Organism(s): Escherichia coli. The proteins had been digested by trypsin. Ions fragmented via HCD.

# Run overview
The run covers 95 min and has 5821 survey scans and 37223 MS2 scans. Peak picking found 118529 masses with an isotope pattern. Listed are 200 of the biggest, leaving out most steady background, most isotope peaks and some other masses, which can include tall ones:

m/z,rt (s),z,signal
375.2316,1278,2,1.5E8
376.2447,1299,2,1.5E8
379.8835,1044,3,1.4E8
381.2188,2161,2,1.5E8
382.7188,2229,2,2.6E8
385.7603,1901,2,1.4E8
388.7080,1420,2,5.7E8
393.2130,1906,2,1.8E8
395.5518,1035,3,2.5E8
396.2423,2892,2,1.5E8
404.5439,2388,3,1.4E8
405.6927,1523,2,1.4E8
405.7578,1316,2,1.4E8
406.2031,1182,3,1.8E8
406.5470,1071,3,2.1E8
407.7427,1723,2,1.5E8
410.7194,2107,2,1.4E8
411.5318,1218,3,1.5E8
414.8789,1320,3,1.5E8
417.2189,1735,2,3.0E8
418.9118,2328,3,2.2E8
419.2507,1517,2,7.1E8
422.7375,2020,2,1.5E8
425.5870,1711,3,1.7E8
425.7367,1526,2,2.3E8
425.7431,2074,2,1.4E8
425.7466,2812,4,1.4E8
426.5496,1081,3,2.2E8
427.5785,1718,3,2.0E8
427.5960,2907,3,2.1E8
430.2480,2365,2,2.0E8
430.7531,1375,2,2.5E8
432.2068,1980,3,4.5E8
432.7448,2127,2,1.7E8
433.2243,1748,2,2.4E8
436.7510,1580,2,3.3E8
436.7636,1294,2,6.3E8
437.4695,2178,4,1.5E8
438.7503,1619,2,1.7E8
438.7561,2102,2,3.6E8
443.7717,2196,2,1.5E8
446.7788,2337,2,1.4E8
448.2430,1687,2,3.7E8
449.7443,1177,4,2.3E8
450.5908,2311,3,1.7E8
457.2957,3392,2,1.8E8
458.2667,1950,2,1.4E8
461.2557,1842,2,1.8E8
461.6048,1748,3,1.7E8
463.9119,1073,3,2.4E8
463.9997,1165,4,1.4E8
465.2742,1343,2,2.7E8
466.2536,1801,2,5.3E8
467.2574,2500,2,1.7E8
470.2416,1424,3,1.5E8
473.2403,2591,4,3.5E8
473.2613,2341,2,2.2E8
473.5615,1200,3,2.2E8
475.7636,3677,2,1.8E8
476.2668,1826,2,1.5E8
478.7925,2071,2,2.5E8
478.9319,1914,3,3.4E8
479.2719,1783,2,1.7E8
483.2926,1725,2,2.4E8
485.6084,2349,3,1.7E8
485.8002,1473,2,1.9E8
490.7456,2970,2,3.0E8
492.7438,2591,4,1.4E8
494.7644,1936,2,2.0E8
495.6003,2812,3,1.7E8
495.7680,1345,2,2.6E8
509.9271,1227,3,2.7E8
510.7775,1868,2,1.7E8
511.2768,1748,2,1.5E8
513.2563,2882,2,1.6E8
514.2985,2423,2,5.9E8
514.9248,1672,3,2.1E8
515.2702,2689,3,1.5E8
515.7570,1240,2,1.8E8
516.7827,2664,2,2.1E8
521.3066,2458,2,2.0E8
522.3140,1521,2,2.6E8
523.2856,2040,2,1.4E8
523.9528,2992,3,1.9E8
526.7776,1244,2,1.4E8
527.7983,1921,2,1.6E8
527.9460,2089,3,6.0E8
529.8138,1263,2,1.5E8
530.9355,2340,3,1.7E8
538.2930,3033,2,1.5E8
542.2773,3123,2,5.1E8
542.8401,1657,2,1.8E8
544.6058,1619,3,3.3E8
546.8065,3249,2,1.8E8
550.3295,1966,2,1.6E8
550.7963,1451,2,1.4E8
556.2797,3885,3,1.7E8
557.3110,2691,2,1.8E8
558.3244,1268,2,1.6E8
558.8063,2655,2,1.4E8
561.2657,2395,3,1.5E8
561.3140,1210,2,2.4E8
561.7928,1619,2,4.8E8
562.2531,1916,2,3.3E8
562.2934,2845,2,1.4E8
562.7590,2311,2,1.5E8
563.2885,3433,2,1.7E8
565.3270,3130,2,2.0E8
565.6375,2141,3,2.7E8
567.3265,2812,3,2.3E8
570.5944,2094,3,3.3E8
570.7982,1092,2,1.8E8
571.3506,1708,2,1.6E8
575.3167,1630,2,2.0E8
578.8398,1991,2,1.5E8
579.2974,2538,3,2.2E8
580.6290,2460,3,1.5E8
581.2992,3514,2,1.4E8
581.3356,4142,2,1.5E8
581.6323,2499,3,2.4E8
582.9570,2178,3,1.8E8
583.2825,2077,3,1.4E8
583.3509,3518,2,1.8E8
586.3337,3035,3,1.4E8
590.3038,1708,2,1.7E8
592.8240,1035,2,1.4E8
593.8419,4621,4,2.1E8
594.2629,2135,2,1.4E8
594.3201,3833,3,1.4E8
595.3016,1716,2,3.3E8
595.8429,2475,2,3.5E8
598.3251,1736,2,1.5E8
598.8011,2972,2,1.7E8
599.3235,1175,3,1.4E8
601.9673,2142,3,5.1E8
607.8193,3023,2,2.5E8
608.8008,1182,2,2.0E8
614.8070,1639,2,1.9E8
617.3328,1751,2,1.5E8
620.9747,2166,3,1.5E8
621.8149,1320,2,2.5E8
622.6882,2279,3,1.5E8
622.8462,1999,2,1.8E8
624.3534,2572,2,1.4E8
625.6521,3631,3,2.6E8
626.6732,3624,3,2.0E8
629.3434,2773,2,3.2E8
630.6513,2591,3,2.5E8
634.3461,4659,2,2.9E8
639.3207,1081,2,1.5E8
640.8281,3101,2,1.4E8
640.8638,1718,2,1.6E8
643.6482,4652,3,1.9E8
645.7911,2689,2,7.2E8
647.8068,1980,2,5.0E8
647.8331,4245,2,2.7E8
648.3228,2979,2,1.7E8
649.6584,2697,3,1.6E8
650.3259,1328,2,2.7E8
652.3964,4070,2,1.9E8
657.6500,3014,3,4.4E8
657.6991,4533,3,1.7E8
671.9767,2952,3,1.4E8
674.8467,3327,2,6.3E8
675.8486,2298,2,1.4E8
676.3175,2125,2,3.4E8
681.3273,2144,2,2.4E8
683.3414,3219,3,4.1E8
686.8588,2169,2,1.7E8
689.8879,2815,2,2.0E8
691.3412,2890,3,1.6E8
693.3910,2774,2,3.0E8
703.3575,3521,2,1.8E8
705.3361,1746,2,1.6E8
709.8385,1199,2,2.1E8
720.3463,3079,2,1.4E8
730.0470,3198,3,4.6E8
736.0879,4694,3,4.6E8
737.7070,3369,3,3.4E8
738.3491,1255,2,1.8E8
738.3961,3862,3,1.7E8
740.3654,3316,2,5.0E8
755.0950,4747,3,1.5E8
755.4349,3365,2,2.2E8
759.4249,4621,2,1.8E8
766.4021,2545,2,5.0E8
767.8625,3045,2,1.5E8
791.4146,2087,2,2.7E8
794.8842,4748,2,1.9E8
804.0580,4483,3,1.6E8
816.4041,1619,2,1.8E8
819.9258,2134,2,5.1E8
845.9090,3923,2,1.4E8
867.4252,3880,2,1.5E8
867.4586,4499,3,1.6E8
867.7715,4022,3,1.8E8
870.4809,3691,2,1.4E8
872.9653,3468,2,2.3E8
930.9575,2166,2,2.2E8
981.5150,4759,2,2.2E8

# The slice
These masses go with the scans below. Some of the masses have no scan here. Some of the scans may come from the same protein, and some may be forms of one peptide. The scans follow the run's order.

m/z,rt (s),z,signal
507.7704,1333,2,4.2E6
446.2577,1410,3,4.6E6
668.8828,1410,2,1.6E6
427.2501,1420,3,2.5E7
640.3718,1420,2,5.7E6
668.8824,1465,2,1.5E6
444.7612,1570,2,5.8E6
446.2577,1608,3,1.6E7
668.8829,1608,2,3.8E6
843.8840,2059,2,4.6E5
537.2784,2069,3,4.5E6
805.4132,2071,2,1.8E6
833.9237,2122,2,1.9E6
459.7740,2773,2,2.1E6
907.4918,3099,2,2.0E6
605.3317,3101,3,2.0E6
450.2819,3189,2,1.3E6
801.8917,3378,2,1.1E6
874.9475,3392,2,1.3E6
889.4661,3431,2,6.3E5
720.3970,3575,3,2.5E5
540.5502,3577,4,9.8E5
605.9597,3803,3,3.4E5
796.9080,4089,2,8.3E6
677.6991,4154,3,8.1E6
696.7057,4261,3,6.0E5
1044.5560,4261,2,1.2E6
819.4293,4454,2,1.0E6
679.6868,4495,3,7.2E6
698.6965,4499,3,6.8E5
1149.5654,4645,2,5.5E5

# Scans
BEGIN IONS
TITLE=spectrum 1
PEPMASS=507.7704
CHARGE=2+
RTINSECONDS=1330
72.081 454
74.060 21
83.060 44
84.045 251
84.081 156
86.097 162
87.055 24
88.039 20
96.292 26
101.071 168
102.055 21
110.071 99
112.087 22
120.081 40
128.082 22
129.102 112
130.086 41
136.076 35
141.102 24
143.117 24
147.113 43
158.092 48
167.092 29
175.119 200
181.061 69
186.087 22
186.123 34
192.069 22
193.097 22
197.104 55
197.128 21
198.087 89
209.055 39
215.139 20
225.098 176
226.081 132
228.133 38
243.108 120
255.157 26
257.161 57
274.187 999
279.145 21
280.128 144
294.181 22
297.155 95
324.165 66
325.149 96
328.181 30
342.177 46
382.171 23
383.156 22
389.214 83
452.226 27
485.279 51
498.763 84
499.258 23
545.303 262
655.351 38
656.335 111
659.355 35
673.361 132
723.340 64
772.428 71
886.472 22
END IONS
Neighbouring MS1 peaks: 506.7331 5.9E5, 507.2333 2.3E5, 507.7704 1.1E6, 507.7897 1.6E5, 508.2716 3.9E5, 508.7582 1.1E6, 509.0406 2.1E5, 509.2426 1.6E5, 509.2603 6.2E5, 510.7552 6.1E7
Peak assignments: y2+ at 274.187; imm(V) at 72.081; y5+ at 545.303; imm(Q-NH3) at 84.045; y1+ at 175.119; b2-H2O+ at 225.098; a1+ at 101.071; y6+ at 673.361; b2-NH3+ at 226.081; b2+ at 243.108; y6-NH3+ at 656.335; b3-NH3+ at 325.149; prec-H2O++ at 498.763; y3+ at 389.214; y7+ at 772.428; b3-H2O+ at 324.165; b7-H2O+ at 723.340; y2-NH3+ at 257.161; y1-NH3+ at 158.092; b3+ at 342.177; y6-H2O+ at 655.351; int. VQ at 228.133; y6-H2O++ at 328.181; b4-H2O+ at 452.226; imm(N) at 87.055; prec-NH3++ at 499.258; int. QG at 186.087; y8+ at 886.472; imm(R-NH3) at 112.087; imm(D) at 88.039
Match: QNVQGVDVR - 99%

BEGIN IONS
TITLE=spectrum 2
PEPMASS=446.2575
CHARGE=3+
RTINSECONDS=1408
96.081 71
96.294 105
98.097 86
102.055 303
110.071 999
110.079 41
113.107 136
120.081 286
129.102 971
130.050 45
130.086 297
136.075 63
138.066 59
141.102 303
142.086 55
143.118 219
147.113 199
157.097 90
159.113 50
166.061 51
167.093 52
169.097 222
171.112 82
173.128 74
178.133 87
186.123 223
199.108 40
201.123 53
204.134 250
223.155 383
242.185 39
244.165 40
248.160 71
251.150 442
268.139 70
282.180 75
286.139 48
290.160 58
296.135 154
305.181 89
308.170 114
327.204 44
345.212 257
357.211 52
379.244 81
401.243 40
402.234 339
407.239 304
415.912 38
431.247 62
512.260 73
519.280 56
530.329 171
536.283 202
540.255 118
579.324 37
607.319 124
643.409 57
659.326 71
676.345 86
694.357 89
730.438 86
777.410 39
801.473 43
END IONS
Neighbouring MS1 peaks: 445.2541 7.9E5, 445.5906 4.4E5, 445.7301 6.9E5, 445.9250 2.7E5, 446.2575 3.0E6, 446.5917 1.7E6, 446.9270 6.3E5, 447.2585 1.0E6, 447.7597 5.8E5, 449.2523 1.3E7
Peak assignments: imm(H) at 110.071; y1-H2O+ at 129.102; b2+ at 251.150; a2+ at 223.155; b4+ at 407.239; imm(E) at 102.055; y1-NH3+ at 130.086; y3+ at 345.212; int. LG-CO at 143.118; b5+ at 536.283; y1+ at 147.113; y4+ at 530.329; b6+ at 607.319; b3+ at 308.170; int. GV at 157.097; b7+ at 694.357; b7-H2O+ at 676.345; y6+ at 730.438; int. LG at 171.112; a4+ at 379.244; int. SL-CO at 173.128; y2+ at 248.160; b3-H2O+ at 290.160; y5+ at 643.409; int. SL at 201.123; y6-NH3++ at 357.211; int. GVE at 286.139; y3-H2O+ at 327.204; y7+ at 801.473; int. PT at 199.108; y7++ at 401.243; a6+ at 579.324
Match: HLGVEASLK[Carbamidomethyl]PTK - 75%

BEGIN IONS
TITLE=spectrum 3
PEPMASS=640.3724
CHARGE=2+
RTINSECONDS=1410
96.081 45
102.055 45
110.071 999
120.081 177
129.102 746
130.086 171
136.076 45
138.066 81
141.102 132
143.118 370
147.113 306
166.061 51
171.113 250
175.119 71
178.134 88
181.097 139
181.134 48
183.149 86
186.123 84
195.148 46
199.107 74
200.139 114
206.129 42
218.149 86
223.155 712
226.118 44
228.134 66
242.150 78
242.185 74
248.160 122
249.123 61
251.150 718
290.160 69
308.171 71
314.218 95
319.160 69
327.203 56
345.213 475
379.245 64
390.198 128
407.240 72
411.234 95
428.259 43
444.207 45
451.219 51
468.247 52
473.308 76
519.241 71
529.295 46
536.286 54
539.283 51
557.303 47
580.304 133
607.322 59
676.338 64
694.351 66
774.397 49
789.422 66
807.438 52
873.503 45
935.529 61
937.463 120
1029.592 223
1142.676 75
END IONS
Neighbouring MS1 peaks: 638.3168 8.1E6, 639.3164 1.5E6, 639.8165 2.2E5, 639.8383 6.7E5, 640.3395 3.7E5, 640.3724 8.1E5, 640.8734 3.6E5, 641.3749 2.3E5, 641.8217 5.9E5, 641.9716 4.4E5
Peak assignments: imm(H) at 110.071; y1-H2O+ at 129.102; b2+ at 251.150; a2+ at 223.155; y3+ at 345.213; int. LG-CO at 143.118; y1+ at 147.113; int. LG at 171.113; y10+ at 1029.592; y1-NH3+ at 130.086; int. PT-H2O at 181.097; y2+ at 248.160; y4+ at 473.308; y11+ at 1142.676; int. LK at 242.185; int. PT at 199.107; b4+ at 407.240; b3+ at 308.171; b3-H2O+ at 290.160; b7+ at 694.351; b8-H2O+ at 789.422; b7-H2O+ at 676.338; a4+ at 379.245; b9+ at 935.529; b6+ at 607.322; y3-H2O+ at 327.203; b5+ at 536.286; b8+ at 807.438; y8+ at 873.503; imm(E) at 102.055
Match: HLGVEASLKPTK - 99%

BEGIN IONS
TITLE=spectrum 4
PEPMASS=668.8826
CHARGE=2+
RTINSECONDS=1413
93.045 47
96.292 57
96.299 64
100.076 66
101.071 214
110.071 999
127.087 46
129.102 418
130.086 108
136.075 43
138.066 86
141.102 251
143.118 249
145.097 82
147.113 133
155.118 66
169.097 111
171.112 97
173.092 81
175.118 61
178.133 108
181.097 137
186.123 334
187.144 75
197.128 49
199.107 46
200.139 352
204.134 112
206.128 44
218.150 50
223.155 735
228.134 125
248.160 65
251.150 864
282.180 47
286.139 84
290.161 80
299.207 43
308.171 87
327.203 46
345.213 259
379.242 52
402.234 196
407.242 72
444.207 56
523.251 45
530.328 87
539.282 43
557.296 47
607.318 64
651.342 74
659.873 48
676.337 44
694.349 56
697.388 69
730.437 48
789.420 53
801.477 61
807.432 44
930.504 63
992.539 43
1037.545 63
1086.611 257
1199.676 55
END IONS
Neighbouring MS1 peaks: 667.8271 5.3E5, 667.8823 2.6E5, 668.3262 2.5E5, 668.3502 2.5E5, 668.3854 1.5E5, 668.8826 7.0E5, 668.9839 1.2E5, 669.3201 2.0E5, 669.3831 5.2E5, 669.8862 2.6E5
Relative to scan 3, the neutral mass is about 57.02 Da heavier. Recurring here: scan 3's b3+, b4+, b6+, b7+, b8+, y1+, y2+ and y3+. Shifted by that mass: scan 3's b9+ to 992.539, y4+ to 530.328, y10+ to 1086.611.
Peak assignments: imm(H) at 110.071; b2+ at 251.150; a2+ at 223.155; y1-H2O+ at 129.102; y3+ at 345.213; y10+ at 1086.611; int. LG-CO at 143.118; int. PT-H2O at 181.097; y1+ at 147.113; y1-NH3+ at 130.086; int. LG at 171.112; y4+ at 530.328; b3+ at 308.171; int. GVE at 286.139; b3-H2O+ at 290.161; b4+ at 407.242; y2+ at 248.160; b6+ at 607.318; y7+ at 801.477; b7+ at 694.349; b8-H2O+ at 789.420; a4+ at 379.242; prec-H2O++ at 659.873; y6+ at 730.437; int. PT at 199.107; y3-H2O+ at 327.203; b7-H2O+ at 676.337; b8+ at 807.432; b9+ at 992.539; int. LK[Carbamidomethyl] at 299.207
Match: HLGVEASLK[Carbamidomethyl]PTK - 90%

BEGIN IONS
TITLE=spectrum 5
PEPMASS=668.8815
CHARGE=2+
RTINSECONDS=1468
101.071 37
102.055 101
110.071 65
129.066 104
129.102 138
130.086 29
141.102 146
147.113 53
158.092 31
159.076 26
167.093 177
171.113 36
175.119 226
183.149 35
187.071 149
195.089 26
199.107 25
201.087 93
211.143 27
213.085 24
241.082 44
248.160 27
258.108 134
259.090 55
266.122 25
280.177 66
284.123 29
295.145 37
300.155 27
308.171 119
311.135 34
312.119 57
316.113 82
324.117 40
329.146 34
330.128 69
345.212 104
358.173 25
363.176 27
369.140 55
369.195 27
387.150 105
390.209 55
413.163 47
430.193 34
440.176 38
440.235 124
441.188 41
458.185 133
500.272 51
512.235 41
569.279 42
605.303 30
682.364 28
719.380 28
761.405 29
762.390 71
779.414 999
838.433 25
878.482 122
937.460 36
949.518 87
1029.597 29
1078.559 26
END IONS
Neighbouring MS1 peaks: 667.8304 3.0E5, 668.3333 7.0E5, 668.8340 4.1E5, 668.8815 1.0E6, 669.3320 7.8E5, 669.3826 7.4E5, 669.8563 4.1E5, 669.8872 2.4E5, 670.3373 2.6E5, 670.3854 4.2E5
Peak assignments: a1+ at 167.093; y1-H2O+ at 129.102; b2+ at 308.171; y3+ at 345.212; imm(E) at 102.055; a2+ at 280.177; imm(H) at 110.071; y1+ at 147.113; y1-NH3+ at 130.086; y10+ at 1029.597; y2+ at 248.160; b1+ at 195.089
Match: [Carbamidomethyl]-HLGVEASLKPTK - 35%

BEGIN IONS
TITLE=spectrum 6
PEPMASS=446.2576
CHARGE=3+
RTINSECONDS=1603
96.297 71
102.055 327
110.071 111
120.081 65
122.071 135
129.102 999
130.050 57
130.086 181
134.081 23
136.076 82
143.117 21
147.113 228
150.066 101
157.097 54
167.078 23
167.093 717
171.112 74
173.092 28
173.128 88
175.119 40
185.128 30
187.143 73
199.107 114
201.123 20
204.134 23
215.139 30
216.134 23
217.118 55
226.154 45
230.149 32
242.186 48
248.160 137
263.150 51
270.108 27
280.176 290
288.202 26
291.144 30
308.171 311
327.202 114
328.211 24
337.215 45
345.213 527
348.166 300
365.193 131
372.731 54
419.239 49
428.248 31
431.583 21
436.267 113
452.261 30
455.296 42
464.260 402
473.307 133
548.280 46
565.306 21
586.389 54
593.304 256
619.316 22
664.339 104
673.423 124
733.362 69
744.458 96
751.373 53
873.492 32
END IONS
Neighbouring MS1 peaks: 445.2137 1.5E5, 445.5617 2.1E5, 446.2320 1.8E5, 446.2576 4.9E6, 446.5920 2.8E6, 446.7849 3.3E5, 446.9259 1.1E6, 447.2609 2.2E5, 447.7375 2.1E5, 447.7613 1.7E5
The same neutral mass as scan 4, in a different charge state, but 3 min later. A modification may sit on another residue here, which would move the fragments between the two sites. Shared peaks include scan 4's y1+, y2+ and y3+.
Peak assignments: y1-H2O+ at 129.102; a1+ at 167.093; y3+ at 345.213; b4+ at 464.260; imm(E) at 102.055; b2+ at 308.171; a2+ at 280.176; b5+ at 593.304; y1+ at 147.113; y1-NH3+ at 130.086; y2+ at 248.160; y4+ at 473.307; b3+ at 365.193; y6+ at 673.423; int. PT at 199.107; y3-H2O+ at 327.202; a4+ at 436.267; imm(H) at 110.071; b6+ at 664.339; y7+ at 744.458; int. SL-CO at 173.128; int. LG at 171.112; b7-H2O+ at 733.362; y7++ at 372.731; y5+ at 586.389; int. GV at 157.097; b7+ at 751.373; int. LK at 242.186; y6++ at 337.215; int. KP at 226.154; y4-H2O+ at 455.296; y2-H2O+ at 230.149; y8-H2O++ at 428.248; y6-H2O++ at 328.211; a5+ at 565.306; int. LG-CO at 143.117; int. SL at 201.123
Match: [Carbamidomethyl]-HLGVEASLKPTK - 60%; H[Carbamidomethyl]LGVEASLKPTK - 10%

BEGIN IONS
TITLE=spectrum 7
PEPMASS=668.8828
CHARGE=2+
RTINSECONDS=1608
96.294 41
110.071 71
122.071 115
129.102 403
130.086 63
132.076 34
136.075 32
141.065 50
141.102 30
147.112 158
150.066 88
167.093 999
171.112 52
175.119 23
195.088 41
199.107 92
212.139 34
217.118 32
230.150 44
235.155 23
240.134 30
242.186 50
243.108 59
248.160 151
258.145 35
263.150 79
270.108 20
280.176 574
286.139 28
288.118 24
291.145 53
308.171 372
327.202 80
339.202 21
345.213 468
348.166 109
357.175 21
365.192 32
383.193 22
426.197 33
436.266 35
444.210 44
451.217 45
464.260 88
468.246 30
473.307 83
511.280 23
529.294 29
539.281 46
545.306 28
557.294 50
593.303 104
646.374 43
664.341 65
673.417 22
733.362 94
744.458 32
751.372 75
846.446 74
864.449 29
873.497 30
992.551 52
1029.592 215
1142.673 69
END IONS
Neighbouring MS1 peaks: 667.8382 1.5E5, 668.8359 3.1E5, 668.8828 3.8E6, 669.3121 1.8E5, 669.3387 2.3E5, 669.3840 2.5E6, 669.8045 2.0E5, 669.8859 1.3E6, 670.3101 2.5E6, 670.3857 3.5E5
The same precursor as scan 4, but 3 min later. A modification may sit on another residue here, which would move the fragments between the two sites. Shared peaks include scan 4's b9+, y1+, y2+ and y3+.
Peak assignments: a1+ at 167.093; a2+ at 280.176; y3+ at 345.213; y1-H2O+ at 129.102; b2+ at 308.171; y10+ at 1029.592; y1+ at 147.112; y2+ at 248.160; b5+ at 593.303; b7-H2O+ at 733.362; int. PT at 199.107; b4+ at 464.260; y4+ at 473.307; y3-H2O+ at 327.202; b7+ at 751.372; b8-H2O+ at 846.446; imm(H) at 110.071; y11+ at 1142.673; b6+ at 664.341; y1-NH3+ at 130.086; b9+ at 992.551; int. LG at 171.112; int. LK at 242.186; y2-H2O+ at 230.150; a4+ at 436.266; b3+ at 365.192; y7+ at 744.458; y8+ at 873.497; b8+ at 864.449; int. GVE at 286.139; b10++ at 545.306; int. EAS at 288.118; y6+ at 673.417; int. GVEA at 357.175; int. EAS-H2O at 270.108
Match: H[Carbamidomethyl]LGVEASLKPTK - 55%; [Carbamidomethyl]-HLGVEASLKPTK - 30%

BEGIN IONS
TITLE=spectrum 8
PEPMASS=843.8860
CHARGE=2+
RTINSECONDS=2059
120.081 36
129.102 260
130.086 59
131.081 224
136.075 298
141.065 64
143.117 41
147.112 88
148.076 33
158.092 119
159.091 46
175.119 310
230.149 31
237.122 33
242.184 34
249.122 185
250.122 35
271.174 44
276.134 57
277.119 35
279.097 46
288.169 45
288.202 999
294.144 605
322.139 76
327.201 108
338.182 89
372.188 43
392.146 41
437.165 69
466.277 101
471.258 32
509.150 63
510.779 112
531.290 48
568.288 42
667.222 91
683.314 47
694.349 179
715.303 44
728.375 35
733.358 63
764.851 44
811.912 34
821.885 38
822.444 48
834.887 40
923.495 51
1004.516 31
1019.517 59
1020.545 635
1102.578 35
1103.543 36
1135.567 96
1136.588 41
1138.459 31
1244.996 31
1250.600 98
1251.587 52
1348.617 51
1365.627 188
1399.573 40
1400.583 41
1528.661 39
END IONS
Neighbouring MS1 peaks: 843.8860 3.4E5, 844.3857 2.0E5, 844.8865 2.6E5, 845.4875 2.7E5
Peak assignments: y2+ at 288.202; y8+ at 1020.545; a2+ at 294.144; y1+ at 175.119; imm(Y) at 136.075; a1+ at 131.081; y11+ at 1365.627; y5+ at 694.349; y1-NH3+ at 158.092; y8++ at 510.779; int. PTK at 327.201; y10+ at 1250.600; y9+ at 1135.567; b5+ at 667.222; b2+ at 322.139; b3+ at 437.165; int. YDDD at 509.150; y11-NH3+ at 1348.617; y7+ at 923.495; y4+ at 531.290; y6+ at 822.444; y11++ at 683.314; int. YD at 279.097; y12++ at 764.851; y2-NH3+ at 271.174; y9++ at 568.288; b11+ iso1 at 1400.583; b11+ at 1399.573; prec-H2O++ at 834.887; int. TK at 230.149; b9-H2O+ at 1138.459
Match: [Carbamidomethyl]-TYDDDPTKYQDLR - 80%

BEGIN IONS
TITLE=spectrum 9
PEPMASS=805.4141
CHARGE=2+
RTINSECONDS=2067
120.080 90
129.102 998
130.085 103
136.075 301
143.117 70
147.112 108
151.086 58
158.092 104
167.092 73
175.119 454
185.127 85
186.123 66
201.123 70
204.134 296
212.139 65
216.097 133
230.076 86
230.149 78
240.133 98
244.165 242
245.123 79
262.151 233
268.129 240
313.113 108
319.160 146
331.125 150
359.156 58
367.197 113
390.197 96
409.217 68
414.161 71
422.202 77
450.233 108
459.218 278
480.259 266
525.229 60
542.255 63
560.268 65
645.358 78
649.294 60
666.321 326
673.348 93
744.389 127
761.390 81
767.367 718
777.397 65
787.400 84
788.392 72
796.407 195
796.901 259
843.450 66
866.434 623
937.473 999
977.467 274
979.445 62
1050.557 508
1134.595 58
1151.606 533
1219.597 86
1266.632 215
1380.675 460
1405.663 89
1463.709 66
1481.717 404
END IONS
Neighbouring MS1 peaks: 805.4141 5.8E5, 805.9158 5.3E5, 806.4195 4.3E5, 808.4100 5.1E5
Peak assignments: y9+ at 937.473; y7+ at 767.367; y8+ at 866.434; y11+ at 1151.606; y10+ at 1050.557; y13+ at 1380.675; y1+ at 175.119; y14+ at 1481.717; y6+ at 666.321; b4+ at 459.218; y4+ at 480.259; prec-NH3++ at 796.901; y2+ at 262.151; y12+ at 1266.632; prec-H2O++ at 796.407; int. TND at 331.125; int. TN at 216.097; b7+ at 744.389; int. TND-H2O at 313.113; y1-NH3+ at 158.092; b6+ at 673.348; imm(F) at 120.080; int. ND at 230.076; int. LA at 185.127; y2-NH3+ at 245.123; b2+ at 230.149; a6+ at 645.358; int. VT at 201.123; y3+ at 409.217; b8+ at 843.450; y14-H2O+ at 1463.709; b2-H2O+ at 212.139; b5+ at 560.268; b5-H2O+ at 542.255; y6-NH3+ at 649.294; int. TGEA at 359.156
Match: KTNDTLAVTGEAFSR - 99%

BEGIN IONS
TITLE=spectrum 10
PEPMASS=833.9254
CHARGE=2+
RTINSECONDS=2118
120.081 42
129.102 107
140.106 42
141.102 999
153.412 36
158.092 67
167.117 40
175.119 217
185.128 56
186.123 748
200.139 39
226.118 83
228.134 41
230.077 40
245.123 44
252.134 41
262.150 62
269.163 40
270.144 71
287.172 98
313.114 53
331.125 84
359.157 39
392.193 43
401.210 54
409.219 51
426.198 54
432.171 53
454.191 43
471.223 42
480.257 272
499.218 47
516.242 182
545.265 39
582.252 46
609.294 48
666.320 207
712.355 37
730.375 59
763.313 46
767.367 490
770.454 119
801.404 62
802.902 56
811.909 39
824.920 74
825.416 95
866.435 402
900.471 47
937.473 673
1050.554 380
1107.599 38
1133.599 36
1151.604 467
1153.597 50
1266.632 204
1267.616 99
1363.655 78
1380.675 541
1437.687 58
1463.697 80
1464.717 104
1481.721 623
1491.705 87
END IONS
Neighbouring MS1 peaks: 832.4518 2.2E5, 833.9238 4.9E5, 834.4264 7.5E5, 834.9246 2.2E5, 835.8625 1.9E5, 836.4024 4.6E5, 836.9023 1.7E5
Relative to scan 9, this peptide measures about 57.02 Da heavier. Recurring here: scan 9's y7+, y8+, y9+, y10+, y11+, y12+, y13+ and y14+. Moved by the same mass: scan 9's b2+ to 287.172, b4+ to 516.242, b6+ to 730.375, b7+ to 801.404, b8+ to 900.471.
Peak assignments: b1+ at 186.123; y9+ at 937.473; y14+ at 1481.721; y13+ at 1380.675; y7+ at 767.367; y11+ at 1151.604; y8+ at 866.435; y10+ at 1050.554; y4+ at 480.257; y1+ at 175.119; y6+ at 666.320; y12+ at 1266.632; b4+ at 516.242; b2+ at 287.172; prec-NH3++ at 825.416; int. TND at 331.125; y14-H2O+ at 1463.697; y13-NH3+ at 1363.655; prec-H2O++ at 824.920; b2-NH3+ at 270.144; y1-NH3+ at 158.092; b7+ at 801.404; y2+ at 262.150; b6+ at 730.375; int. LA at 185.128; b3+ at 401.210; int. TNDT at 432.171; int. TND-H2O at 313.114; y3+ at 409.219; y5+ at 609.294; b4-NH3+ at 499.218; b8+ at 900.471; y2-NH3+ at 245.123; y3-NH3+ at 392.193; imm(F) at 120.081; int. ND at 230.077; b2-H2O+ at 269.163; int. TGEA at 359.157; b6-H2O+ at 712.355; y11-H2O+ at 1133.599
Match: [Carbamidomethyl]-KTNDTLAVTGEAFSR - 90%

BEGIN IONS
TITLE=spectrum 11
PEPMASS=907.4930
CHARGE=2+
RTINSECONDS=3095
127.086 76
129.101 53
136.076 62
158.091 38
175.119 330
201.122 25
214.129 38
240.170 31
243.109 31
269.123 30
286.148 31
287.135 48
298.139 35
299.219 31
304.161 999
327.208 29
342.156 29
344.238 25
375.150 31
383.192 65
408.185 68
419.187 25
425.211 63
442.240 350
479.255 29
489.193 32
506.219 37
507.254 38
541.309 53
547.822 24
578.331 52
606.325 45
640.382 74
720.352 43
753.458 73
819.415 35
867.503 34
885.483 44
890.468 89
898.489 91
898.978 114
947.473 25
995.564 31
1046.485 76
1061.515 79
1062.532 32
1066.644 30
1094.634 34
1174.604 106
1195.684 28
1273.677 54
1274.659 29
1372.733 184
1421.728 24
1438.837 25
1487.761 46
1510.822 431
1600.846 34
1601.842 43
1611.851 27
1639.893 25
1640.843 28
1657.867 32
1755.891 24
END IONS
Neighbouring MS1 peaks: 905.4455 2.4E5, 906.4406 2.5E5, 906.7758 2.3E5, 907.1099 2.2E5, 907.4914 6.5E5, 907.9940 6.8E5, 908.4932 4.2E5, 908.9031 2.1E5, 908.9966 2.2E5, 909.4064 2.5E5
Peak assignments: y2+ at 304.161; b13+ at 1510.822; b3+ at 442.240; y1+ at 175.119; y12+ at 1372.733; prec-NH3++ at 898.978; y10+ at 1174.604; prec-H2O++ at 898.489; y9+ at 1061.515; b5+ at 640.382; b6+ at 753.458; b3-NH3+ at 425.211; y11+ at 1273.677; b4+ at 541.309; y2-NH3+ at 287.135; y13+ at 1487.761; y14+ iso1 at 1601.842; y6+ at 720.352; y1-NH3+ at 158.091; b1+ at 214.129; y4+ at 506.219; y7+ at 819.415; b7+ at 867.503; y14+ at 1600.846; b9+ at 1094.634; y4-NH3+ at 489.193; b8+ at 995.564; a2+ at 299.219; int. NQ at 243.109; y2-H2O+ at 286.148; b2+ at 327.208; b10+ at 1195.684; y8+ at 947.473; b14+ at 1639.893; y3+ at 419.187; int. VT at 201.122; b9++ at 547.822
Match: [Carbamidomethyl]-RIDVVINQVTISDER - 90%

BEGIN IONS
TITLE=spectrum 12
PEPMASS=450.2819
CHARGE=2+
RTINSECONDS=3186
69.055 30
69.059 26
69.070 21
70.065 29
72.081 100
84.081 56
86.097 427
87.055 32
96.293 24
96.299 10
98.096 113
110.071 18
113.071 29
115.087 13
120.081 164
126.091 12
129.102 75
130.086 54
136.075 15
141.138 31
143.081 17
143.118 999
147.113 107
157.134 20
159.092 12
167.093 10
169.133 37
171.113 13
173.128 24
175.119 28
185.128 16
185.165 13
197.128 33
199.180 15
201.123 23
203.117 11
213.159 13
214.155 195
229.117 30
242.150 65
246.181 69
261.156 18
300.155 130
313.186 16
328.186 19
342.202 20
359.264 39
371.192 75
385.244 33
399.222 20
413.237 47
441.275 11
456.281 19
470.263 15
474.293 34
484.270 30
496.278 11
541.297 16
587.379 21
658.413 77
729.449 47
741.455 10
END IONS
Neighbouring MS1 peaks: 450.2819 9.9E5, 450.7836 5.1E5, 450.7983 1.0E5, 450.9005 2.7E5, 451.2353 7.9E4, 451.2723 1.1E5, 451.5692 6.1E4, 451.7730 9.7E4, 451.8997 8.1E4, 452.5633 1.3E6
Peak assignments: a1+ at 143.118; imm(L/I) at 86.097; a2+ at 214.155; int. ALD at 300.155; y1+ at 147.113; imm(V) at 72.081; y6+ at 658.413; y1-H2O+ at 129.102; int. AALD at 371.192; y2+ at 246.181; b2+ at 242.150; imm(K-NH3) at 84.081; y1-NH3+ at 130.086; int. ALDL at 413.237; y7+ at 729.449; y3+ at 359.264; y4+ at 474.293; int. LD at 229.117; int. LD-CO at 201.123; y5+ at 587.379; int. AL-CO at 157.134; int. LDL at 342.202; y4-H2O+ at 456.281; int. DLV at 328.186; int. AA at 143.081; int. AL at 185.128; b3+ at 313.186; b5+ at 541.297; int. LV-CO at 185.165; b1+ at 171.113; int. LV at 213.159; int. AA-CO at 115.087; prec-H2O++ at 441.275
Match: [Carbamidomethyl]-LAALDLVK - 90%

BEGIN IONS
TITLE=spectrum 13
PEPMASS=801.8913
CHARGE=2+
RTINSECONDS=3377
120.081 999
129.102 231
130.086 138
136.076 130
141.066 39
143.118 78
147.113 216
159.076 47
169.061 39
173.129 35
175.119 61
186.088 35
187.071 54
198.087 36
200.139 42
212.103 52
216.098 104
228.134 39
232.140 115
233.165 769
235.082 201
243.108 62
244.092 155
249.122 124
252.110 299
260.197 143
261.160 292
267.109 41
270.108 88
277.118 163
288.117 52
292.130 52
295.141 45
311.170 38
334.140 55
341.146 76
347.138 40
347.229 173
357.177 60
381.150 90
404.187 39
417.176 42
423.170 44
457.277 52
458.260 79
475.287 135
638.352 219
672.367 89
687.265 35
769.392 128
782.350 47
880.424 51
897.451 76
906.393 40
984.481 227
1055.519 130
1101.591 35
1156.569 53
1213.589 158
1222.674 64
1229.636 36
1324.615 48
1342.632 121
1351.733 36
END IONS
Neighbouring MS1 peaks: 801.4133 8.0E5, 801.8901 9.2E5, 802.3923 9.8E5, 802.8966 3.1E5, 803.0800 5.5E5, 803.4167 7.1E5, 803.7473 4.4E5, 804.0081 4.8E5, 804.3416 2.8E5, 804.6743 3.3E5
Peak assignments: imm(F) at 120.081; a2+ at 233.165; b2+ at 261.160; y1-H2O+ at 129.102; y8+ at 984.481; y5+ at 638.352; y1+ at 147.113; y3+ at 347.229; int. FE at 277.118; y11+ at 1213.589; y2+ at 260.197; y1-NH3+ at 130.086; y4+ at 475.287; y9+ at 1055.519; imm(Y) at 136.076; y6+ at 769.392; int. FE-CO at 249.122; y12+ at 1342.632; int. SQ at 216.098; int. EGT-H2O at 270.108; y4-NH3+ at 458.260; y7+ at 897.451; int. FEG at 334.140; int. EG at 187.071; y10+ at 1156.569; int. YQ at 292.130; int. EGT at 288.117; y4-H2O+ at 457.277; y7-NH3+ at 880.424; y12-H2O+ at 1324.615; int. GT at 159.076; int. QMY at 423.170; int. SQM at 347.138; int. EG-H2O at 169.061; int. GT-H2O at 141.066; int. SQ-H2O at 198.087
Match: LFEGTASQMYQSLK - 90%

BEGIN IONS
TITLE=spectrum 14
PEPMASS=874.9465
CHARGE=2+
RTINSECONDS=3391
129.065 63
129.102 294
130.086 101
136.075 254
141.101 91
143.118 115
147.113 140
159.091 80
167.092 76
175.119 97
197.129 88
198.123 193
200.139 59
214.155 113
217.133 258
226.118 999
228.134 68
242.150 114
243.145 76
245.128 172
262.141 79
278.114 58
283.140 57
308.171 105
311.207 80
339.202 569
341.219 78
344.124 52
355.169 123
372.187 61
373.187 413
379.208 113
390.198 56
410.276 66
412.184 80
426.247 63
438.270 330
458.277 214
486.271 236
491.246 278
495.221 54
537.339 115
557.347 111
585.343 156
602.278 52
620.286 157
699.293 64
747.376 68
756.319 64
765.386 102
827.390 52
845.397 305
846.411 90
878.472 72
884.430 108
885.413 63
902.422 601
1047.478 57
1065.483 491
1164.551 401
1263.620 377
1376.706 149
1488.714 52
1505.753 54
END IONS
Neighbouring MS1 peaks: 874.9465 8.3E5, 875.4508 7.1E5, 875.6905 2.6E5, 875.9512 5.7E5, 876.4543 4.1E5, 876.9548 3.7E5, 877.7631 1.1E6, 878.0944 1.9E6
Peak assignments: int. PQ at 226.118; y8+ at 902.422; int. PQI at 339.202; y9+ at 1065.483; b3+ at 373.187; y10+ at 1164.551; y11+ at 1263.620; int. PQIV at 438.270; y7+ at 845.397; y1-H2O+ at 129.102; y4+ at 491.246; a2+ at 217.133; imm(Y) at 136.075; b4+ at 486.271; a4+ at 458.277; int. PQ-CO at 198.123; b2+ at 245.128; y5+ at 620.286; b5+ at 585.343; y12+ at 1376.706; y1+ at 147.113; int. PQIVV at 537.339; int. QI at 242.150; int. QI-CO at 214.155; a5+ at 557.347; y1-NH3+ at 130.086; int. GPQE at 412.184; y2+ at 262.141; int. QIV at 341.219; int. PQETQD at 699.293; y3-H2O+ at 372.187; y9-H2O+ at 1047.478; int. GPQ at 283.140; y3+ at 390.198; y5-H2O+ at 602.278; y7-H2O+ at 827.390
Match: FPQIVVYGPQETQDK - 99%

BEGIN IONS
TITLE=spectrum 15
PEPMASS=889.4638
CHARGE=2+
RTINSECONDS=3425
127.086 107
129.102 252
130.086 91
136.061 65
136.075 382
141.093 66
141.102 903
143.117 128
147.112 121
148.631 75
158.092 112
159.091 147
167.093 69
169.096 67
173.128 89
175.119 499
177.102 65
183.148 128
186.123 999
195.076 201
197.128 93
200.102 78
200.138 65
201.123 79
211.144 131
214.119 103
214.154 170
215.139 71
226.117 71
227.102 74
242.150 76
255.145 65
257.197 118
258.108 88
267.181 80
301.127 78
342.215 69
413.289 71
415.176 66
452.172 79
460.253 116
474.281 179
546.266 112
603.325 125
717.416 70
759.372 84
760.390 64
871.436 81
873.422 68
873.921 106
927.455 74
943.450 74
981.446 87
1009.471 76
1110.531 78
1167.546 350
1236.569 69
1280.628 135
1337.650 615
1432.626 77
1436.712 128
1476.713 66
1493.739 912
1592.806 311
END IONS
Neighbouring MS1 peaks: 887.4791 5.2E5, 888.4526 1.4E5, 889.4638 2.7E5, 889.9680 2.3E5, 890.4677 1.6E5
Peak assignments: b1+ at 186.123; y13+ at 1493.739; y11+ at 1337.650; y1+ at 175.119; imm(Y) at 136.075; y9+ at 1167.546; y14+ at 1592.806; y3+ at 474.281; imm(W) at 159.091; y10+ at 1280.628; y12+ at 1436.712; y4+ at 603.325; a2+ at 257.197; y1-NH3+ at 158.092; int. GVG at 214.119; b2-H2O+ at 267.181; y8+ at 1110.531; y7+ at 1009.471; b3+ at 342.215; y13-NH3+ at 1476.713
Match: [Carbamidomethyl]-KVGVGLGTNYEEWLR - 80%; K[Carbamidomethyl]VGVGLGTNYEEWLR - 10%

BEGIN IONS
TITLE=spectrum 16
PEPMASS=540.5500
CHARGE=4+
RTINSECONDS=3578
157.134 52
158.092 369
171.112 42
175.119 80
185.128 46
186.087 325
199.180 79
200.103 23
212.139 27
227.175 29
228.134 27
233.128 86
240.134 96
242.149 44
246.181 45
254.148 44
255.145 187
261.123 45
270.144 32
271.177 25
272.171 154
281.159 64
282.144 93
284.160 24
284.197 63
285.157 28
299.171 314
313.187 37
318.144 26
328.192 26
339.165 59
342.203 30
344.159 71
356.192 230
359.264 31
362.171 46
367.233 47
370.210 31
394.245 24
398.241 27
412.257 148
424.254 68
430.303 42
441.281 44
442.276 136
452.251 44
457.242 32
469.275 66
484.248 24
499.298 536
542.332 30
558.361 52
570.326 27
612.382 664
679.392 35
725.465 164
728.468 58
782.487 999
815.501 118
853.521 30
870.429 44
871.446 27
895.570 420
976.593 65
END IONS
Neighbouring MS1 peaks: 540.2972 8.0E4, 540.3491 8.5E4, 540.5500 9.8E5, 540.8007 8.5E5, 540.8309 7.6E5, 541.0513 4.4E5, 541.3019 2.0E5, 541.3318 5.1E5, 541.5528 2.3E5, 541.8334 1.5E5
Peak assignments: y8+ at 815.501; y7+ at 728.468; y5+ at 558.361; y2+ at 246.181; b7+ at 870.429; y4+ at 430.303; y3+ at 359.264; b8++ at 484.248
Match: KKYDFSTPYTISGIQALVK - 90%

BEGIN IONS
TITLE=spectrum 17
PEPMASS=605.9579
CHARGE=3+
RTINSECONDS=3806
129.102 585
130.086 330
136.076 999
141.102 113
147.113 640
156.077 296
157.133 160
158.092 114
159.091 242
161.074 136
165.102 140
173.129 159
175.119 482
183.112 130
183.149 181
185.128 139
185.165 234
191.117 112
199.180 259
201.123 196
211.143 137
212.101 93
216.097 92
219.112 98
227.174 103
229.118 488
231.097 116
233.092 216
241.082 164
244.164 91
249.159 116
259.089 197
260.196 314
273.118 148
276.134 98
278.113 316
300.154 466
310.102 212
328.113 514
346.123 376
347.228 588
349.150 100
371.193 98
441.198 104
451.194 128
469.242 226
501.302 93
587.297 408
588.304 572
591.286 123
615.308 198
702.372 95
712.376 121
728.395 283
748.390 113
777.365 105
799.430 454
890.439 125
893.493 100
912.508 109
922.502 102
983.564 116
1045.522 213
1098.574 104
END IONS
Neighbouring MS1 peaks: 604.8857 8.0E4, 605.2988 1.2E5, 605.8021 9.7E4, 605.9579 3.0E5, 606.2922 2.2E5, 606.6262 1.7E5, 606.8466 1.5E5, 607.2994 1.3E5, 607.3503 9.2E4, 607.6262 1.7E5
Peak assignments: imm(Y) at 136.076; y10++ at 587.297; b2+ at 278.113; y1+ at 156.077; imm(W) at 159.091; y9+ at 1045.522; y6+ at 748.390; b3+ at 349.150
Match: YNAFFQPAEGVHWLH - 60%

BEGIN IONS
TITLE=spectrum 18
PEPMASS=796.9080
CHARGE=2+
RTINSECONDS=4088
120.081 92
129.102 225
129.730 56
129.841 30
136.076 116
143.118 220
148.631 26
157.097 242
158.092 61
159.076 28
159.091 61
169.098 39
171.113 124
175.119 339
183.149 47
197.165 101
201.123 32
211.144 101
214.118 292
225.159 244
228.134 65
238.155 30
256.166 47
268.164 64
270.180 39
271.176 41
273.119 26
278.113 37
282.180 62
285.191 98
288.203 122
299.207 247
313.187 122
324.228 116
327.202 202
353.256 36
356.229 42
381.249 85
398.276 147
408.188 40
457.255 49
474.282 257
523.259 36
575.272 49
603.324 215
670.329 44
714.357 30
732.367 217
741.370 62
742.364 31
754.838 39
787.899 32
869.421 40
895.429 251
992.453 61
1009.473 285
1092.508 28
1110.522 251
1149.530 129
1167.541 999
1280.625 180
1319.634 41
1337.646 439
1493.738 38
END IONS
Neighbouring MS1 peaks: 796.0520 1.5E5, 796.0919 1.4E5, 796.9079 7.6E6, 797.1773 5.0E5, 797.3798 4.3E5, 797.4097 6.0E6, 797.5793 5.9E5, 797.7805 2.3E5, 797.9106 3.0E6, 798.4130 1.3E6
Peak assignments: y9+ at 1167.541; y11+ at 1337.646; y1+ at 175.119; int. GVG at 214.118; y7+ at 1009.473; y3+ at 474.282; y8+ at 1110.522; y6+ at 895.429; b2+ at 157.097; a2+ at 129.102; int. GL-CO at 143.118; y5+ at 732.367; y4+ at 603.324; int. GVGL at 327.202; y10+ at 1280.625; y9-H2O+ at 1149.530; int. GL at 171.113; y2+ at 288.203; b4+ at 313.187; imm(Y) at 136.076; a4+ at 285.191; int. GLG at 228.134; y7-NH3+ at 992.453; y1-NH3+ at 158.092; imm(W) at 159.091; y9-H2O++ at 575.272; y3-NH3+ at 457.255; b3+ at 256.166; y11-H2O+ at 1319.634; y2-NH3+ at 271.176; int. VGL at 270.180; y13+ at 1493.738; int. NY at 278.113; prec-H2O++ at 787.899; b3-H2O+ at 238.155; y5-H2O+ at 714.357; int. GT at 159.076; y8-H2O+ at 1092.508; int. GTN at 273.119
Match: VGVGLGTNYEEWLR - 99%

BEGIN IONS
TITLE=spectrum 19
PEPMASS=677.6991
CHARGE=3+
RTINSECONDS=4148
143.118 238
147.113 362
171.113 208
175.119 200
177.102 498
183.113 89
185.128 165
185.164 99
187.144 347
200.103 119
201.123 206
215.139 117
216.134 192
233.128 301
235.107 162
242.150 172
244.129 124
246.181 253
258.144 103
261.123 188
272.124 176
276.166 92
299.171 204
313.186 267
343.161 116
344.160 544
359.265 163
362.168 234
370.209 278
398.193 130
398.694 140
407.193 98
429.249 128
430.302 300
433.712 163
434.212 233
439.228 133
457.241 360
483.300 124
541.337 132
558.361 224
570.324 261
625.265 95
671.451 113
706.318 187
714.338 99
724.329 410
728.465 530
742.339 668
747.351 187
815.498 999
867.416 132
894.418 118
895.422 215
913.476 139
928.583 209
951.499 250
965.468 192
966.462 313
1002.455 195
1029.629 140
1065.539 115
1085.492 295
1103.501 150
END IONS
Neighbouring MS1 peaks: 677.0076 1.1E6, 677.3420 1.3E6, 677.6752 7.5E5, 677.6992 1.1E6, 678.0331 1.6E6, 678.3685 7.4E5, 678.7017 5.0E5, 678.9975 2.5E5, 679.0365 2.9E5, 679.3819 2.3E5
Compared with scan 16, the neutral mass is about 128.10 Da lighter. Shared peaks include that scan's y2+, y3+, y4+, y5+, y7+ and y8+. Moved by the same mass: that scan's b7+ to 742.339 (b6+ here).
Peak assignments: y8+ at 815.498; b6+ at 742.339; int. TPY-H2O at 344.160; y7+ at 728.465; b6-H2O+ at 724.329; y1+ at 147.113; y4+ at 430.302; b9-H2O+ at 1085.492; int. GIQA at 370.209; int. IQA at 313.186; y2+ at 246.181; int. TPY at 362.168; y5+ at 558.361; y9+ at 928.583; int. GIQ at 299.171; b8+ at 1002.455; y3+ at 359.265; b9+ at 1103.501; y10+ at 1029.629; y5-NH3+ at 541.337; int. ISG at 258.144; b3+ at 407.193
Match: KYDFSTPYTISGIQALVK - 99%

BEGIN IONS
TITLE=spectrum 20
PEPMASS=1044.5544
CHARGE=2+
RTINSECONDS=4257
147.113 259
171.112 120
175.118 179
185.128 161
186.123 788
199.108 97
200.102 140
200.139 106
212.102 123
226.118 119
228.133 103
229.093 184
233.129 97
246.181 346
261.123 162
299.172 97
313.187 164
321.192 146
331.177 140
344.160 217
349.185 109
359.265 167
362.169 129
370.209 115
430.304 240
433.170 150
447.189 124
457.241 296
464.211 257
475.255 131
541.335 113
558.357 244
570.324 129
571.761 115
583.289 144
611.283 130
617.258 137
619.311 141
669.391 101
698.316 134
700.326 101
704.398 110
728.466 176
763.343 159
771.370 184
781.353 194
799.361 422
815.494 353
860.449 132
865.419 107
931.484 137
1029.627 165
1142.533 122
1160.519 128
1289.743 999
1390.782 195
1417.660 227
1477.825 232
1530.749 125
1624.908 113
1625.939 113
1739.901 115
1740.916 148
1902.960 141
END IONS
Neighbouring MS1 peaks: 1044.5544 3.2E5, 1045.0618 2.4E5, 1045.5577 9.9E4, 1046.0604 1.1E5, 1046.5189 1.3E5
Against scan 19, the neutral mass is about 57.02 Da heavier. Shared peaks include scan 19's y1+, y2+, y3+, y4+, y5+, y7+, y8+ and y10+. Shifted by that mass: scan 19's b3+ to 464.211, b6+ to 799.361, b9+ to 1160.519.
Peak assignments: y12+ at 1289.743; b1+ at 186.123; b6+ at 799.361; y8+ at 815.494; y2+ at 246.181; y1+ at 147.113; b3+ at 464.211; y5+ at 558.357; y4+ at 430.304; y14+ at 1477.825; b12+ at 1417.660; int. TPY-H2O at 344.160; y13+ at 1390.782; b6-H2O+ at 781.353; a6+ at 771.370; y7+ at 728.466; y3+ at 359.265; y10+ at 1029.627; int. IQA at 313.187; int. PY at 261.123; int. AL at 185.128; y16+ iso1 at 1740.916; a2+ at 321.192; a4+ at 583.289; int. PYTISG at 619.311; y17+ at 1902.960; int. QA at 200.102; b2-H2O+ at 331.177; b5+ at 698.316; int. PYTI at 475.255; b4+ at 611.283; int. TPY at 362.169; b9+ at 1160.519; b13+ at 1530.749; b3-NH3+ at 447.189; b9-H2O+ at 1142.533; int. GI at 171.112; int. GIQA at 370.209; b9-H2O++ at 571.761; y16+ at 1739.901; y15+ at 1624.908; y5-NH3+ at 541.335; b2+ at 349.185; b15++ at 865.419; b12-H2O++ at 700.326; int. TP at 199.108; int. PY-CO at 233.129; int. GIQ at 299.172
Match: [Carbamidomethyl]-KYDFSTPYTISGIQALVK - 90%

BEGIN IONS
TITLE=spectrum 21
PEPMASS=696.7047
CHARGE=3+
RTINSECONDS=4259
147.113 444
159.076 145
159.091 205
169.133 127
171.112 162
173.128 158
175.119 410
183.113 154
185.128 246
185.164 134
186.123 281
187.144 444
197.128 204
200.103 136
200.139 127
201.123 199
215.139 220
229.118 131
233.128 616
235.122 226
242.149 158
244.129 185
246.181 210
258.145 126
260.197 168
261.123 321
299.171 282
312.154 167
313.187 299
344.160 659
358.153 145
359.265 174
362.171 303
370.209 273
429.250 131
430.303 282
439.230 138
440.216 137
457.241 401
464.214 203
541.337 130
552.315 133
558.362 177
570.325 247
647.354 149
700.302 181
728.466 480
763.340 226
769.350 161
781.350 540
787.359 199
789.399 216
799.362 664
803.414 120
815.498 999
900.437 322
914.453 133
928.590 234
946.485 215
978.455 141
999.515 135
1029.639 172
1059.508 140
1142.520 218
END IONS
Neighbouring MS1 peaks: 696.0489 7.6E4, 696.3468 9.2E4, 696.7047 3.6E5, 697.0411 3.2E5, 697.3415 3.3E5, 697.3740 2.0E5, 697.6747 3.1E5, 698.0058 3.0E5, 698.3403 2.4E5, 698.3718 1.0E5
Same neutral mass as scan 20, in a different charge state and at about the same time. Recurring here: that scan's y1+, y2+, y3+, y4+, y5+, y7+, y8+ and y10+.
Peak assignments: y8+ at 815.498; b6+ at 799.362; int. TPY-H2O at 344.160; b6-H2O+ at 781.350; y7+ at 728.466; y1+ at 147.113; int. TPY at 362.171; int. IQA at 313.187; int. GIQ at 299.171; y4+ at 430.303; b1+ at 186.123; int. GIQA at 370.209; y9+ at 928.590; b9-H2O+ at 1142.520; y2+ at 246.181; b3+ at 464.214; y5+ at 558.362; y3+ at 359.265; y10+ at 1029.639; y5-NH3+ at 541.337; int. ISG at 258.145
Match: [Carbamidomethyl]-KYDFSTPYTISGIQALVK - 80%; K[Carbamidomethyl]YDFSTPYTISGIQALVK - 10%

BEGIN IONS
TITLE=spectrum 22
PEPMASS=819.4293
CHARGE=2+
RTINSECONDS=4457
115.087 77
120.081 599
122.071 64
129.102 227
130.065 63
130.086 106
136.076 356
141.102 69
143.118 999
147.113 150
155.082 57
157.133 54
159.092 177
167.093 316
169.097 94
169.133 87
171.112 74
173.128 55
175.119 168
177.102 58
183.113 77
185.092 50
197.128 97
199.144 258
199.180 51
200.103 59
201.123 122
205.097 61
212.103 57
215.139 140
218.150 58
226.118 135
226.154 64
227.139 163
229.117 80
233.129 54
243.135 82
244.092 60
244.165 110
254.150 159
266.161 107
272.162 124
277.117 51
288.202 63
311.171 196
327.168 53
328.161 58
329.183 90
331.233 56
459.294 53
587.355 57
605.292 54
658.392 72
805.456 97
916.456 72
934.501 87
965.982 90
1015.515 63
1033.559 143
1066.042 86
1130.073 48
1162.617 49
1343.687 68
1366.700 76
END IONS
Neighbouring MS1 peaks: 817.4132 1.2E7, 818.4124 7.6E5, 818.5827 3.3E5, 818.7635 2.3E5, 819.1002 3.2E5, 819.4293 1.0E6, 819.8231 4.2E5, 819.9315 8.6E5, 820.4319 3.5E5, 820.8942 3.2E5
Peak assignments: a1+ at 143.118; imm(F) at 120.081; y1-H2O+ at 129.102; b3-H2O+ at 311.171; b2-H2O+ at 254.150; y1+ at 147.113; y9+ at 1033.559; b2+ at 272.162; y2-NH3+ at 201.123; a2+ at 244.165; y1-NH3+ at 130.086; y7+ at 805.456; b3+ at 329.183; y8+ at 934.501; int. EV at 229.117; y12+ at 1366.700; b1+ at 171.112; y6+ at 658.392; int. GF at 205.097; int. AQ at 200.103; int. GF-CO at 177.102; int. AQQ at 328.161; y2+ at 218.150; y5+ at 587.355; y3+ at 331.233; b5+ at 605.292; y4+ at 459.294; int. FE at 277.117; y10+ at 1162.617
Match: [Carbamidomethyl]-LTGFEVEFAQQLAK - 85%

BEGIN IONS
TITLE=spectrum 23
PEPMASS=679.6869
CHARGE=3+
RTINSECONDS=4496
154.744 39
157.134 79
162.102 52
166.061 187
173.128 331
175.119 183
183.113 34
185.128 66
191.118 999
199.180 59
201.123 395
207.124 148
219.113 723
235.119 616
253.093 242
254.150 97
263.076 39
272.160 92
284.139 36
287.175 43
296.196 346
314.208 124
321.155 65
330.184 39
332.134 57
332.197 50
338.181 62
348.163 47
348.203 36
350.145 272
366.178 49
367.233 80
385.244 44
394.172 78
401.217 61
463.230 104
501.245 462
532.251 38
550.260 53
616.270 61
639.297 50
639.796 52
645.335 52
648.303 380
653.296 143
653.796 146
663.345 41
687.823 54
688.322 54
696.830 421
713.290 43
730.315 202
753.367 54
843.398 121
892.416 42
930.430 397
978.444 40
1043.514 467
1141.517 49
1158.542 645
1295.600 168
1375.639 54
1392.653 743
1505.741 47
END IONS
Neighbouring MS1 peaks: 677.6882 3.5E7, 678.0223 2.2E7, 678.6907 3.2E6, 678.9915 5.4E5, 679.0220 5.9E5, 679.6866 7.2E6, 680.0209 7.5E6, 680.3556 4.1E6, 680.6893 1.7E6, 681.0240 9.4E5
Peak assignments: a2+ at 191.118; y11+ at 1392.653; b2+ at 219.113; y9+ at 1158.542; int. PH at 235.119; y8+ at 1043.514; y3+ at 501.245; y11++ at 696.830; y7+ at 930.430; int. LS at 201.123; y10++ at 648.303; int. LSI-H2O at 296.196; int. LS-CO at 173.128; int. PHD at 350.145; int. HD at 253.093; y5+ at 730.315; y1+ at 175.119; y10+ at 1295.600; int. PH-CO at 207.124; int. LSI at 314.208; y6+ at 843.398; int. LPHD at 463.230; int. ALS-H2O at 254.150; int. ALS at 272.160; int. AL-CO at 157.134; int. AL at 185.128; y2-NH3+ at 321.155; y2+ at 338.181; b4-H2O+ at 401.217; y4+ at 616.270; y11-NH3++ at 688.322; y12++ at 753.367; y11-H2O++ at 687.823; int. PHDLS at 550.260; y10-NH3++ at 639.796; b3+ at 332.197; y10-H2O++ at 639.297; int. HDL at 366.178; y9-NH3+ at 1141.517; y12+ at 1505.741; int. ALSI at 385.244; y5-NH3+ at 713.290; int. PHDLSI at 663.345; int. LPH at 348.203; int. LS-H2O at 183.113
Match: FALSILPHDLSINDYYR - 99%

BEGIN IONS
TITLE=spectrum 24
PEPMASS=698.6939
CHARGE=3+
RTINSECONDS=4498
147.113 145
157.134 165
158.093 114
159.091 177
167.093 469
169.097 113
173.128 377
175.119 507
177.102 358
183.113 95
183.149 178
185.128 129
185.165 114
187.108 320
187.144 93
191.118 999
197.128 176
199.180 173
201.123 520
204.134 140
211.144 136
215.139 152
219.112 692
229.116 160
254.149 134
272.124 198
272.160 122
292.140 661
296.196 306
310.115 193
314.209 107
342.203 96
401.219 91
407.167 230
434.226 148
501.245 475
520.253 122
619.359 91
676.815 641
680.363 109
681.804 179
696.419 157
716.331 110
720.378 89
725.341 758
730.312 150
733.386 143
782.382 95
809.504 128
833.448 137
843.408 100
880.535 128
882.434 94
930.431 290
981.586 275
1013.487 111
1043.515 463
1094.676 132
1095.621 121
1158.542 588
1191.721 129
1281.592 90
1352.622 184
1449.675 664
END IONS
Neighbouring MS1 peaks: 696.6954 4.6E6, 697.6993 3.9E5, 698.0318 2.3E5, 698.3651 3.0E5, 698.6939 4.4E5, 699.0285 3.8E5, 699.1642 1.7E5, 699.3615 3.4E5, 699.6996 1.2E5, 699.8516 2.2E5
Against scan 23, this peptide measures about 57.02 Da heavier. Shared peaks include scan 23's b2+, y1+, y3+, y5+, y7+, y8+ and y9+. Shifted by that mass, divided by the ion's charge: scan 23's y10+ to 1352.622, y10++ to 676.815, y11+ to 1449.675, y11++ to 725.341.
Peak assignments: a2+ at 191.118; y11++ at 725.341; b2+ at 219.112; y11+ at 1449.675; int. PH[Carbamidomethyl] at 292.140; y10++ at 676.815; y9+ at 1158.542; int. LS at 201.123; y1+ at 175.119; y3+ at 501.245; y8+ at 1043.515; int. LS-CO at 173.128; int. LSI-H2O at 296.196; y7+ at 930.431; int. PH[Carbamidomethyl]D at 407.167; int. H[Carbamidomethyl]D at 310.115; y10+ at 1352.622; int. LP-CO at 183.149; int. AL-CO at 157.134; int. DL at 229.116; y5+ at 730.312; int. LP at 211.144; int. ALS-H2O at 254.149; int. AL at 185.128; int. ALS at 272.160; int. LPH[Carbamidomethyl]D at 520.253; y1-NH3+ at 158.093; y11-H2O++ at 716.331; int. LSI at 314.209; int. LS-H2O at 183.113; b4-H2O+ at 401.219
Match: FALSILPH[Carbamidomethyl]DLSINDYYR - 90%

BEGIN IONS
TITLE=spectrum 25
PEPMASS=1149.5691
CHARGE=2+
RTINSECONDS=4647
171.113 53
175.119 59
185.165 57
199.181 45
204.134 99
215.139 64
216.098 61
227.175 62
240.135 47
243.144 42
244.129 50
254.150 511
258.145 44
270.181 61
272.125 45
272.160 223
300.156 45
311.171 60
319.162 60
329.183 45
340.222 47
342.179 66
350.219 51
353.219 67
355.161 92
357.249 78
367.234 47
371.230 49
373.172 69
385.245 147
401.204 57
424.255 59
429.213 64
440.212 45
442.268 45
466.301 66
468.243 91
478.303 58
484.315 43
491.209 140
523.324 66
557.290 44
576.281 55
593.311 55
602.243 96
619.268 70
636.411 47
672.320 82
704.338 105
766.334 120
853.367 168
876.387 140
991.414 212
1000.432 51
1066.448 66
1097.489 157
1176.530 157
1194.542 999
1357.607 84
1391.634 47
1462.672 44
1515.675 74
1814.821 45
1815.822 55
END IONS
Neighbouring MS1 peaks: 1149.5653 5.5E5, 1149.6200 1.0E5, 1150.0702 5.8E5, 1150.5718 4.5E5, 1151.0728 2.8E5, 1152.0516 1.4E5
Peak assignments: y11+ at 1194.542; b3-H2O+ at 254.150; b3+ at 272.160; y8+ at 853.367; y11-H2O+ at 1176.530; y10+ at 1097.489; b4+ at 385.245; y5+ at 491.209; y7+ at 766.334; int. PPFSFQ at 704.338; y2+ at 204.134; y6-NH3+ at 602.243; y12+ at 1357.607; a4+ at 357.249; y14+ at 1515.675; y6+ at 619.268; b5-H2O+ at 466.301; int. PPF at 342.179; b6-H2O+ at 523.324; int. PPFS at 429.213; int. TL at 215.139; int. LL at 227.175; int. LVG at 270.181; y3+ at 319.162; int. LEGT at 401.204; y17+ iso1 at 1815.822; int. PPFSF at 576.281; int. GL at 171.113; y9+ at 1000.432; b4-H2O+ at 367.234; b7-H2O+ at 636.411; int. GLE at 300.156; int. LL-CO at 199.181; y17+ at 1814.821; b5+ at 484.315
Match: GTLLVGLEGTYPPFSFQGDDGK - 99%

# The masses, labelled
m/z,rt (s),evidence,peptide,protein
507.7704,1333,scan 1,QNVQGVDVR,tcyJ
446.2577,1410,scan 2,HLGVEASLK[Carbamidomethyl]PTK (uncertain),"tcyJ, if the peptide is right"
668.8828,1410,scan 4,HLGVEASLK[Carbamidomethyl]PTK,tcyJ
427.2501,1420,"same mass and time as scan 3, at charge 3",HLGVEASLKPTK,tcyJ
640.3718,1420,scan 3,HLGVEASLKPTK,tcyJ
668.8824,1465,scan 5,[Carbamidomethyl]-HLGVEASLKPTK (only a guess),"tcyJ, if the peptide is right"
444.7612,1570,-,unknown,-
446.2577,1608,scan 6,[Carbamidomethyl]-HLGVEASLKPTK (uncertain),"tcyJ, if the peptide is right"
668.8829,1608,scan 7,H[Carbamidomethyl]LGVEASLKPTK (site uncertain),tcyJ
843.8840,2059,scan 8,[Carbamidomethyl]-TYDDDPTKYQDLR (uncertain),"tcyJ, if the peptide is right"
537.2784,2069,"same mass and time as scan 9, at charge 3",KTNDTLAVTGEAFSR,tcyJ
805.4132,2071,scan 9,KTNDTLAVTGEAFSR,tcyJ
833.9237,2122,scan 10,[Carbamidomethyl]-KTNDTLAVTGEAFSR,tcyJ
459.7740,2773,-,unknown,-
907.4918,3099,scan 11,[Carbamidomethyl]-RIDVVINQVTISDER,tcyJ
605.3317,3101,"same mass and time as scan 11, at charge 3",[Carbamidomethyl]-RIDVVINQVTISDER,tcyJ
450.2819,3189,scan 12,[Carbamidomethyl]-LAALDLVK,tcyJ
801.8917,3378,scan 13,LFEGTASQMYQSLK,gloB
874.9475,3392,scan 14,FPQIVVYGPQETQDK,gloB
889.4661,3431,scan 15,[Carbamidomethyl]-KVGVGLGTNYEEWLR (site uncertain),tcyJ
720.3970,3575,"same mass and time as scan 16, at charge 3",KKYDFSTPYTISGIQALVK,tcyJ
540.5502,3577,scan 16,KKYDFSTPYTISGIQALVK,tcyJ
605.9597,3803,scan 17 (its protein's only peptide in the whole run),YNAFFQPAEGVHWLH (uncertain),"yicN, if the peptide is right (rests on one peptide)"
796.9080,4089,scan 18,VGVGLGTNYEEWLR,tcyJ
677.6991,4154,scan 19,KYDFSTPYTISGIQALVK,tcyJ
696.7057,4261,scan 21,[Carbamidomethyl]-KYDFSTPYTISGIQALVK (site uncertain),tcyJ
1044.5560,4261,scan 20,[Carbamidomethyl]-KYDFSTPYTISGIQALVK,tcyJ
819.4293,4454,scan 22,[Carbamidomethyl]-LTGFEVEFAQQLAK,tcyJ
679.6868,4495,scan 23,FALSILPHDLSINDYYR,gloB
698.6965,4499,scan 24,FALSILPH[Carbamidomethyl]DLSINDYYR,gloB
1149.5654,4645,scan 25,GTLLVGLEGTYPPFSFQGDDGK,tcyJ

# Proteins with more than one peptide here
- Scans 1, 3, 4, 7, 9, 10, 11, 12, 15, 16, 18, 19, 20, 21, 22 and 25: 11 peptides of L-cystine-binding protein TcyJ (tcyJ, P0AEM9). These scans cover residues 41-88, 100-114, 116-134, 151-174 and 199-221 of its 266 residues. Scans 2, 5, 6 and 8 may belong here too.
- Scans 13, 14, 23 and 24: 3 peptides of Hydroxyacylglutathione hydrolase (gloB, P0AC85). These scans cover residues 69-83, 137-150 and 174-190 of its 251 residues.